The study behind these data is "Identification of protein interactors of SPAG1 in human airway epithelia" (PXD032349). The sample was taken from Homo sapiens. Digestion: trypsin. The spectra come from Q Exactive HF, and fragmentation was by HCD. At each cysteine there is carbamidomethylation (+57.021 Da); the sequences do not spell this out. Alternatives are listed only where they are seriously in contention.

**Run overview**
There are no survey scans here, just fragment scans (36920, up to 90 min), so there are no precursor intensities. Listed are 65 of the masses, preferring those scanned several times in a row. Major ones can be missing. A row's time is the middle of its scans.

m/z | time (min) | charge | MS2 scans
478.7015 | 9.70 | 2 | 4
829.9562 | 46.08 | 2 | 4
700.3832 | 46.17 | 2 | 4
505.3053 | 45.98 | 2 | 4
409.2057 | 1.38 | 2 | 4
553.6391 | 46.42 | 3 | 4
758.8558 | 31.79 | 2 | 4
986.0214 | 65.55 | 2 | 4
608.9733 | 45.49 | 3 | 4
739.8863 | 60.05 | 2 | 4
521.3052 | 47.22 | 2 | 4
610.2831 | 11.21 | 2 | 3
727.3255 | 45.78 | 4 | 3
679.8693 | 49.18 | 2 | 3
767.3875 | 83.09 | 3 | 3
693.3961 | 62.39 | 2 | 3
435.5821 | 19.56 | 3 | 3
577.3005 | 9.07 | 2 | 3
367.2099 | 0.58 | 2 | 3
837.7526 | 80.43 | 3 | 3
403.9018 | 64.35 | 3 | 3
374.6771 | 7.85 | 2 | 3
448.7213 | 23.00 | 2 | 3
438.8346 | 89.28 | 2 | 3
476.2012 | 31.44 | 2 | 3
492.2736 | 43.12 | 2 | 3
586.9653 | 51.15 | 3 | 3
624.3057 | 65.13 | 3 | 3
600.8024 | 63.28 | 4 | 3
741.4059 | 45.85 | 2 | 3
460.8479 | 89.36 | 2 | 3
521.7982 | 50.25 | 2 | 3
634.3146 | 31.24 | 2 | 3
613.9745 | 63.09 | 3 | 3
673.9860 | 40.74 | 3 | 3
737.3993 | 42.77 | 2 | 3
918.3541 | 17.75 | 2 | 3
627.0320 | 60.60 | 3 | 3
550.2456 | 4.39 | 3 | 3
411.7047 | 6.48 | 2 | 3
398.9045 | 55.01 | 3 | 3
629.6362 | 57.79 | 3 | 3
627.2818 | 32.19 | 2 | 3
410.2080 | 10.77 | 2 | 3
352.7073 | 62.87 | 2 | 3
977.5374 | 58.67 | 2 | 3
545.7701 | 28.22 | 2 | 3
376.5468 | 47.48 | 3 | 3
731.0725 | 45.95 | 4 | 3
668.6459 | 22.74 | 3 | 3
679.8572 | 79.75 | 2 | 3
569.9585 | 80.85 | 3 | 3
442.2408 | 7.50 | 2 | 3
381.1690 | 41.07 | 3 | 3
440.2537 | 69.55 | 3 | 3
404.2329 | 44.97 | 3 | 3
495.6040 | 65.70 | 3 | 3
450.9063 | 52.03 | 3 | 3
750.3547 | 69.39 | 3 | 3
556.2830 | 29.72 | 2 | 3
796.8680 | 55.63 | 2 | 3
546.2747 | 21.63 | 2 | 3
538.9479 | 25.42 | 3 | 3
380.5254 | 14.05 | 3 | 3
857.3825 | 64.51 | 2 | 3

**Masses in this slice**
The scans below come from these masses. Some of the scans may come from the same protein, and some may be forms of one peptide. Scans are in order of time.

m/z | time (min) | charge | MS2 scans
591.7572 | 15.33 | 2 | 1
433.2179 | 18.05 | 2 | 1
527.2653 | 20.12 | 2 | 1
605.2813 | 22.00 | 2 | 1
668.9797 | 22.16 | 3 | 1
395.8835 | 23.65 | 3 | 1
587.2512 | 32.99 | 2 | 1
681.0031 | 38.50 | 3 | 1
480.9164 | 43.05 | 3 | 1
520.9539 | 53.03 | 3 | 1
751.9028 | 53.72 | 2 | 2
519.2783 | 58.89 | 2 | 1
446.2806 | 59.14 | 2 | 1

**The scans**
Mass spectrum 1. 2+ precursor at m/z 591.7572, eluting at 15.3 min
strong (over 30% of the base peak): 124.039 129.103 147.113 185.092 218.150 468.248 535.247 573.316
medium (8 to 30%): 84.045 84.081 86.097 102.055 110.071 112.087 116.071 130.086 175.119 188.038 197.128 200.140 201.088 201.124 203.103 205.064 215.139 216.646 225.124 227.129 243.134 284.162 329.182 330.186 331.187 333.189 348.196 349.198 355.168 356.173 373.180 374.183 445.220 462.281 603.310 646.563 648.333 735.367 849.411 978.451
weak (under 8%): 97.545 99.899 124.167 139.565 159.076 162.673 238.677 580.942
Peak annotations: 535.25 -> y5+; 102.06 -> imm. E; 978.45 -> y9+; 175.12 -> y1+; 86.10 -> imm. L/I; 333.19 -> y3+; 735.37 -> y7+; 112.09 -> imm. R-NH3; 648.33 -> y6+; 849.41 -> y8+; 205.06 -> b2+; 84.05 -> imm. E-H2O
Peptide: GM(ox)ENSISDASR (prob. 0.90)
Source protein: Sickle tail protein homolog (KIAA1217, Q5T5P2)

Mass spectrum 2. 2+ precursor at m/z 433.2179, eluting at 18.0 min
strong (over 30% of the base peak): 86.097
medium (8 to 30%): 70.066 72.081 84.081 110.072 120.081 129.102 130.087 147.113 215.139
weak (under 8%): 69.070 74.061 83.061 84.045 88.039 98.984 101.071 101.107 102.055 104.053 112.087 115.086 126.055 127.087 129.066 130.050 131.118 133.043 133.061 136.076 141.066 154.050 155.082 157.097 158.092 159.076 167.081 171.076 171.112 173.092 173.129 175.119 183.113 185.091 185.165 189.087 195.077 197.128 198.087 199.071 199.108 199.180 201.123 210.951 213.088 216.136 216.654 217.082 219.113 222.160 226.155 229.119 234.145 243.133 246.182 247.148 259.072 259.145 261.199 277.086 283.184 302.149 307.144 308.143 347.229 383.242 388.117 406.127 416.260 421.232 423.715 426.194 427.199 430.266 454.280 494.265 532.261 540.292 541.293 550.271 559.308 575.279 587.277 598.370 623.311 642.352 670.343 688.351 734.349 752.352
Peak annotations: 86.10 -> imm. L/I; 129.10 -> y1-H2O+; 84.08 -> imm. K-NH3; 147.11 -> y1+; 215.14 -> a2+; 130.09 -> y1-NH3+; 102.06 -> imm. E; 84.05 -> imm. E-H2O; 234.15 -> y2+; 688.35 -> y6-CH4SO+; 559.31 -> y5-CH4SO+; 623.31 -> y5+; 752.35 -> y6+; 347.23 -> y3+; 388.12 -> internal-EEM(ox)-H2O; 243.13 -> b2+; 216.14 -> y2-H2O+; 494.27 -> y4+; 430.27 -> y4-CH4SO+; 101.11 -> imm. K; 406.13 -> internal-EEM(ox); 104.05 -> imm. M
Peptide: IEEM(ox)LSK (prob. 0.90)
Source protein: Huntingtin-interacting protein 1 (HIP1, O00291)

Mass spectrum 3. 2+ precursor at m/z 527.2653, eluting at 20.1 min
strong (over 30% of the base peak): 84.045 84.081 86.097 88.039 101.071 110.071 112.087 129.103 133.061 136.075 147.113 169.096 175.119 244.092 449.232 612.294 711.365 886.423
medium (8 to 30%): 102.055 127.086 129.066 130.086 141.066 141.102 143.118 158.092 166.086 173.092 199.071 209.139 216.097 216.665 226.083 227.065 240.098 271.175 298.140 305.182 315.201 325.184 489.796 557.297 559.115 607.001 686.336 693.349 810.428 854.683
Peak annotations: 244.09 -> b2+; 84.08 -> imm. K-NH3; 129.10 -> y1-H2O+; 84.05 -> imm. Q-NH3; 136.08 -> imm. Y; 147.11 -> y1+; 612.29 -> y6+; 711.37 -> y7+; 449.23 -> y5+; 101.07 -> imm. Q; 88.04 -> a1+; 227.07 -> b2-NH3+; 810.43 -> y8+; 130.09 -> y1-NH3+; 298.14 -> y6-NH3++; 305.18 -> y3+; 226.08 -> b2-H2O+; 216.10 -> a2+; 693.35 -> y7-H2O+
Peptide: DQVVYGSGTK (prob. 0.99)
Source protein: Voltage-gated chloride channel TMC4 (TMC4, Q7Z404)

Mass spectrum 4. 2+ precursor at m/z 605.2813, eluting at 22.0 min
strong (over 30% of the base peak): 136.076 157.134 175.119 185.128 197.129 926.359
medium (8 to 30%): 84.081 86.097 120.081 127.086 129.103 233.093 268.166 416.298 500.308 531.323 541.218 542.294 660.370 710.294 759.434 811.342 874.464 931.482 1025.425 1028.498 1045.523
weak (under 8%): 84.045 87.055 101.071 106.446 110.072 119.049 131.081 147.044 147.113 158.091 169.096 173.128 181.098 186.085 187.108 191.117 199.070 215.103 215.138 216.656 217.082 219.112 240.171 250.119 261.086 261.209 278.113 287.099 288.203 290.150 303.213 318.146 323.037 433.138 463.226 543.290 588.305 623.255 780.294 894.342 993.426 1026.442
Peak annotations: 157.13 -> a2+; 175.12 -> y1+; 926.36 -> y8+; 185.13 -> b2+; 811.34 -> y7+; 86.10 -> imm. L/I; 710.29 -> y6+; 1025.43 -> y9+; 623.26 -> y5+; 87.06 -> imm. N; 158.09 -> y1-NH3+; 463.23 -> y4+
Peptide: ALVDTSCSSNR (prob. 0.99)
Source protein: Sickle tail protein homolog (KIAA1217, Q5T5P2)
Likely interfering peptide: YNGDVEDIKR (2+, m/z 604.80): 278.11 -> b2+; 303.21 -> y2+; 416.30 -> y3+; 531.32 -> y4+; 660.37 -> y5+; 759.43 -> y6+; 874.46 -> y7+; 931.48 -> y8+; 1045.52 -> y9+

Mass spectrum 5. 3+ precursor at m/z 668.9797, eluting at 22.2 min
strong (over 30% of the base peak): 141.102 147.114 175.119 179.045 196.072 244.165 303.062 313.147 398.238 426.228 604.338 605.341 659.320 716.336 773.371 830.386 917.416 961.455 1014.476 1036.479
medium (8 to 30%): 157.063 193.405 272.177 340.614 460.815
Peak annotations: none made
Peptide: no reliable match

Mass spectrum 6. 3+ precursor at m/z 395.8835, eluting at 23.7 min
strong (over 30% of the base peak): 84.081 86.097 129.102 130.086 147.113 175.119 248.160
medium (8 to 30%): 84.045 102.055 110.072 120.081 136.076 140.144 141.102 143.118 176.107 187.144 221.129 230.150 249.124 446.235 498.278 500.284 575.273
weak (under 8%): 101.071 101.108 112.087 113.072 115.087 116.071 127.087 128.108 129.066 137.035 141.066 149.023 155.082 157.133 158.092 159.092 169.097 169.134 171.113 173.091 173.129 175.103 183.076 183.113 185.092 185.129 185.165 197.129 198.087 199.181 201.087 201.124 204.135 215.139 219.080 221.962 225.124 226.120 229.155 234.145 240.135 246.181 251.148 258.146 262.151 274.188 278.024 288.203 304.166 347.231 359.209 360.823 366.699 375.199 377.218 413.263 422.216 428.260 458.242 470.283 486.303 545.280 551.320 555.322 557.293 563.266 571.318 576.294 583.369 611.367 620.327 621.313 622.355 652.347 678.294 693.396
Peak annotations: 86.10 -> imm. L/I; 175.12 -> y1+; 221.13 -> b5++; 498.28 -> b6+; 84.05 -> imm. E-H2O; 102.06 -> imm. E; 446.24 -> y4+; 575.27 -> y5+; 470.28 -> a6+; 583.37 -> a7+; 158.09 -> y1-NH3+; 112.09 -> imm. R-NH3; 375.20 -> y3+; 611.37 -> b7+; 304.17 -> y2+
Peptide: RGVGAGLEAAER (prob. 0.99)
Source protein: Huntingtin-interacting protein 1 (HIP1, O00291)

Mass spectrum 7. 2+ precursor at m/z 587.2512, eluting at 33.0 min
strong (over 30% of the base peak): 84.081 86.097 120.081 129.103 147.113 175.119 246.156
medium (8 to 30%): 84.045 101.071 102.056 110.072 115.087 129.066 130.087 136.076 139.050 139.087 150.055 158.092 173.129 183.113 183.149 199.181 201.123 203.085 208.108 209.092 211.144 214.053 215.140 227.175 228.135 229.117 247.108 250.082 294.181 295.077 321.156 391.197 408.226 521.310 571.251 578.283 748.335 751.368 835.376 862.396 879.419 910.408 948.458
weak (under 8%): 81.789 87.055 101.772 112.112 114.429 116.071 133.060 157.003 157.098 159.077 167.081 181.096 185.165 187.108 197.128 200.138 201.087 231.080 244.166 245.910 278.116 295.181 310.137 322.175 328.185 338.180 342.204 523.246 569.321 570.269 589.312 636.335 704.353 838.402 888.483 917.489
Peak annotations: 86.10 -> imm. L/I; 129.10 -> y1-H2O+; 147.11 -> y1+; 84.08 -> imm. K-NH3; 120.08 -> imm. F; 130.09 -> y1-NH3+; 294.18 -> y2+; 84.05 -> imm. Q-NH3; 101.07 -> imm. Q; 751.37 -> y6+; 862.40 -> y7-NH3+; 295.08 -> b2+; 391.20 -> y3-NH3+; 879.42 -> y7+; 408.23 -> y3+; 521.31 -> y4+; 231.08 -> b2-CH4SO+; 636.34 -> y5+; 87.06 -> imm. N
Peptide: M(ox)M(ox)QDDLNFK (prob. 0.99)
Source protein: Intraflagellar transport protein 74 homolog (IFT74, Q96LB3)

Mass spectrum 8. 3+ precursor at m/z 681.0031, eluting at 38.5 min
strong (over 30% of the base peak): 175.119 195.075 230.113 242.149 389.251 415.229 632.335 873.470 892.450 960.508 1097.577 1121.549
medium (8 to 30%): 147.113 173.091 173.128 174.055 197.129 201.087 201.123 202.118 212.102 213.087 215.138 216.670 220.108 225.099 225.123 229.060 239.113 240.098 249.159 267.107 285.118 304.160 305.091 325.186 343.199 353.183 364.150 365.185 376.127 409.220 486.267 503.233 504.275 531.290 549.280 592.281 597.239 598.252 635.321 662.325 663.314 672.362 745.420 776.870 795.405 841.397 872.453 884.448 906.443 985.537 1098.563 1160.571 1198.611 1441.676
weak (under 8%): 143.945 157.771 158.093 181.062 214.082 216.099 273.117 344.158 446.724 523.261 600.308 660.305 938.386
Peak annotations: 230.11 -> b2+; 960.51 -> y8+; 175.12 -> y1+; 1097.58 -> y9+; 873.47 -> y7+; 632.34 -> y5+; 745.42 -> y6+; 212.10 -> b2-H2O+; 531.29 -> y4+; 1198.61 -> y10+; 325.19 -> b3-H2O+; 549.28 -> y9++; 841.40 -> y14-NH3++; 202.12 -> a2+; 304.16 -> y2+; 343.20 -> b3+; 776.87 -> y13-H2O++; 1441.68 -> y12+; 906.44 -> y15++; 213.09 -> b2-NH3+; 600.31 -> b5+; 158.09 -> y1-NH3+
Peptide: TQLQENETHSQLTNLER (prob. 0.99)
Source protein: Intraflagellar transport protein 74 homolog (IFT74, Q96LB3)

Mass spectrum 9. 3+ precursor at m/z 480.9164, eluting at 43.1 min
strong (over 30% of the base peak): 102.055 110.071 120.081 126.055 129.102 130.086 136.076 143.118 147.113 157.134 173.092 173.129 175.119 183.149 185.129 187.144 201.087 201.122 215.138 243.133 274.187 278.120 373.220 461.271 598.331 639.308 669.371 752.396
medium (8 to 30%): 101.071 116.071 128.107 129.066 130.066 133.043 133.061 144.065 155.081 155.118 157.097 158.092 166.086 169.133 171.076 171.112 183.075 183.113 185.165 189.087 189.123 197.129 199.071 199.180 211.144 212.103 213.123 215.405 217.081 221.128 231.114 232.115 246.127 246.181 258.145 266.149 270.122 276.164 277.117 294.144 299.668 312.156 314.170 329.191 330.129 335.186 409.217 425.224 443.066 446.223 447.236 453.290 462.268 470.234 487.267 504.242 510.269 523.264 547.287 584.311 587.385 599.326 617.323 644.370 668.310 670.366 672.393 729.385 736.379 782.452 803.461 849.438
Peak annotations: 129.10 -> y1-H2O+; 147.11 -> y1+; 110.07 -> imm. H; 669.37 -> y6+; 102.06 -> a1+; 639.31 -> b12-NH3++; 130.09 -> y1-NH3+; 598.33 -> y5+; 461.27 -> y4+; 199.07 -> b2-H2O+; 314.17 -> internal-LEA; 782.45 -> y7+; 246.18 -> y2+; 547.29 -> y10-H2O++; 101.07 -> imm. Q; 217.08 -> b2+; 189.09 -> a2+; 299.67 -> y5++; 312.16 -> b3-H2O+; 335.19 -> y6++; 409.22 -> internal-IAHS; 330.13 -> internal-EAE
Peptide: ESLEAEIAHSQVK (prob. 0.99)
Source protein: Intraflagellar transport protein 74 homolog (IFT74, Q96LB3)

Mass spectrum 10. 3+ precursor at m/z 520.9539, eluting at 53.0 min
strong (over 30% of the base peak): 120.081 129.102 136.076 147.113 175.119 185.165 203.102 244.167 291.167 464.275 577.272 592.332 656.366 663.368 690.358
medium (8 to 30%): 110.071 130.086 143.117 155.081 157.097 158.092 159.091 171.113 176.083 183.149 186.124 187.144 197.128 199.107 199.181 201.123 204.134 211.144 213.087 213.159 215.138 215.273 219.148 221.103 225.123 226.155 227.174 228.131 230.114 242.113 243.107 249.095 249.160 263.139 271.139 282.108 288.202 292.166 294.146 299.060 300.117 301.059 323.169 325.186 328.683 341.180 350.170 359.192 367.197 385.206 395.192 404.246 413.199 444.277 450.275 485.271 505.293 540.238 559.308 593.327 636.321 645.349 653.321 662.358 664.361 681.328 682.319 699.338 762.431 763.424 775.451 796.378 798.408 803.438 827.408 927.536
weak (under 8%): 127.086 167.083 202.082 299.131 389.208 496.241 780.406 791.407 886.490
Peak annotations: 129.10 -> a2+; 663.37 -> y7+; 592.33 -> y6+; 291.17 -> y3+; 147.11 -> y1+; 204.13 -> y2+; 762.43 -> y8+; 130.09 -> y1-NH3+; 505.29 -> y5+; 404.25 -> y4+; 157.10 -> b2+; 699.34 -> b8+; 681.33 -> b8-H2O+; 186.12 -> y2-H2O+; 682.32 -> b8-NH3+; 645.35 -> y14++; 271.14 -> b3+; 359.19 -> internal-VAST; 228.13 -> internal-AGV; 798.41 -> b9+; 230.11 -> internal-TAG; 780.41 -> b9-H2O+
Peptide: GVNQATAGVVASTISGK with an M+1 precursor (prob. 0.99)
Source protein: Huntingtin-interacting protein 1 (HIP1, O00291)

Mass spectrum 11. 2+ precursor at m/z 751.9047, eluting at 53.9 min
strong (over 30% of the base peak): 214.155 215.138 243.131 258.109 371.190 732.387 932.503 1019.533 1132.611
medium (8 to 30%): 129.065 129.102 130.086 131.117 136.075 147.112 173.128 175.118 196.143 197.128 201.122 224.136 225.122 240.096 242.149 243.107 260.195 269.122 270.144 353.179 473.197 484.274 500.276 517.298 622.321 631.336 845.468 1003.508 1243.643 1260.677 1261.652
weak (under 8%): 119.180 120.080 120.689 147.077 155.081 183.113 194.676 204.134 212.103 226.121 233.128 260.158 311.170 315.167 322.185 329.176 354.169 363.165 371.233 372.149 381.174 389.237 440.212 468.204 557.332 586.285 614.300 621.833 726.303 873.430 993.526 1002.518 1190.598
Peak annotations: 1019.53 -> y9+; 371.19 -> b3+; 732.39 -> y6+; 215.14 -> a2+; 243.13 -> b2+; 214.16 -> internal-QI-CO; 932.50 -> y8+; 258.11 -> internal-EQ; 1132.61 -> y10+; 240.10 -> internal-EQ-H2O; 147.11 -> y1+; 242.15 -> internal-QI; 845.47 -> y7+; 129.10 -> y1-H2O+; 631.34 -> y5+; 353.18 -> b3-H2O+; 130.09 -> y1-NH3+; 225.12 -> b2-H2O+; 201.12 -> internal-IS; 473.20 -> internal-TNQE; 243.11 -> internal-NQ; 517.30 -> y4+; 1243.64 -> y11-NH3+; 1260.68 -> y11+; 173.13 -> internal-IS-CO; 484.27 -> b4+; 260.20 -> y2+; 500.28 -> y4-NH3+; 622.32 -> y11-NH3++; 389.24 -> y3+; 621.83 -> y11-H2O++; 354.17 -> b3-NH3+; 372.15 -> internal-NQE; 371.23 -> y3-H2O+; 1002.52 -> y9-NH3+; 183.11 -> internal-IS-H2O
Peptide: IEQISSITNQELK (prob. 0.99)
Source protein: Intraflagellar transport protein 74 homolog (IFT74, Q96LB3)

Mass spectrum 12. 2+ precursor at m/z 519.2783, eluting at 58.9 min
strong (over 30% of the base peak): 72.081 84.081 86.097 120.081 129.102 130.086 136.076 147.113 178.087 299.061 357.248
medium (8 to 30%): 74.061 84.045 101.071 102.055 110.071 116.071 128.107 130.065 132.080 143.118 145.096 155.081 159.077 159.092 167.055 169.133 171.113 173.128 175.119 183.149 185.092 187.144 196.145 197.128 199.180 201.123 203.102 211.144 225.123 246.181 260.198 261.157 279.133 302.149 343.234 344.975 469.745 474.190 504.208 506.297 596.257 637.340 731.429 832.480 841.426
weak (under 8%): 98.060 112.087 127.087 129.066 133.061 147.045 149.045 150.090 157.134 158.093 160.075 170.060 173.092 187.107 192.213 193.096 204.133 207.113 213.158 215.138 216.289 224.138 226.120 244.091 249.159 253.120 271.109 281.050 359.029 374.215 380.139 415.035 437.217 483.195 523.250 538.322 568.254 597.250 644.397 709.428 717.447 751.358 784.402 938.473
Peak annotations: 120.08 -> imm. F; 72.08 -> imm. V; 147.11 -> y1+; 129.10 -> y1-H2O+; 136.08 -> imm. Y; 84.08 -> imm. K-NH3; 130.09 -> y1-NH3+; 841.43 -> y7+; 343.23 -> y3+; 197.13 -> b2+; 169.13 -> a2+; 596.26 -> internal-PGFMY; 302.15 -> internal-PGF; 506.30 -> y4+; 469.75 -> y8++; 637.34 -> y5+; 246.18 -> y2+; 784.40 -> y6+; 938.47 -> y8+
Peptide: VPGFMYPVK (prob. 0.99)
Source protein: ATP-dependent RNA helicase DHX30 (DHX30, Q7L2E3)

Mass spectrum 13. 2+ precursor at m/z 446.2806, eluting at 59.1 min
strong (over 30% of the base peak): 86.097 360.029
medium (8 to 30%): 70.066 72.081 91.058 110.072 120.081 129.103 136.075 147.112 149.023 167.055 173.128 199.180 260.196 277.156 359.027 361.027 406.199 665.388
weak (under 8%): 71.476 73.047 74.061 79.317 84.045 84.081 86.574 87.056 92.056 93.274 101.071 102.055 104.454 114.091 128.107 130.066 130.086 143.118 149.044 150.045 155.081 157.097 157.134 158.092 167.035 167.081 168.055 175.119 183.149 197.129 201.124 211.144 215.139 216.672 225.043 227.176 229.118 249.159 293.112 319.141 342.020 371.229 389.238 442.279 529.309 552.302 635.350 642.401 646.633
Peak annotations: 86.10 -> imm. L/I; 199.18 -> a2+; 665.39 -> y5+; 406.20 -> internal-LYE; 260.20 -> y2+; 147.11 -> y1+; 129.10 -> y1-H2O+; 136.08 -> imm. Y; 84.08 -> imm. K-NH3; 227.18 -> b2+; 552.30 -> y4+; 389.24 -> y3+; 130.09 -> y1-NH3+; 84.05 -> imm. E-H2O; 102.06 -> imm. E; 371.23 -> y3-H2O+
Peptide: IILYELK (prob. 0.99)
Source protein: Voltage-gated chloride channel TMC4 (TMC4, Q7Z404)

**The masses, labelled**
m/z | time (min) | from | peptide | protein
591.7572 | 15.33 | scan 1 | GM(ox)ENSISDASR | KIAA1217
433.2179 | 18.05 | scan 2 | IEEM(ox)LSK | HIP1
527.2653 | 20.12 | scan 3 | DQVVYGSGTK | TMC4
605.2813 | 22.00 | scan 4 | ALVDTSCSSNR | KIAA1217
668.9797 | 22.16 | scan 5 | unassigned | -
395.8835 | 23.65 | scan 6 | RGVGAGLEAAER | HIP1
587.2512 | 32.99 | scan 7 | M(ox)M(ox)QDDLNFK | IFT74
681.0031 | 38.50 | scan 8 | TQLQENETHSQLTNLER | IFT74
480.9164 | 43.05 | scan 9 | ESLEAEIAHSQVK | IFT74
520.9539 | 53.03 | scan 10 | GVNQATAGVVASTISGK with an M+1 precursor | HIP1
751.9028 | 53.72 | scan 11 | IEQISSITNQELK | IFT74
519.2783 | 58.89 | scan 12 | VPGFMYPVK | DHX30
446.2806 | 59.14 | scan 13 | IILYELK | TMC4

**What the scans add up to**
- Scans 1 and 4: 2 peptides of Sickle tail protein homolog (KIAA1217, Q5T5P2). These scans cover residues 1221-1231 and 1687-1697 of its 1943 residues.
- Scans 2, 6 and 10: 3 peptides of Huntingtin-interacting protein 1 (HIP1, O00291). These scans cover residues 22-33, 801-807 and 941-957 of its 1037 residues.
- Scans 3 and 13: 2 peptides of Voltage-gated chloride channel TMC4 (TMC4, Q7Z404). These scans cover residues 111-120 and 315-321 of its 712 residues.
- Scans 7, 8, 9 and 11: 4 peptides of Intraflagellar transport protein 74 homolog (IFT74, Q96LB3). These scans cover residues 259-271, 407-428 and 531-547 of its 600 residues.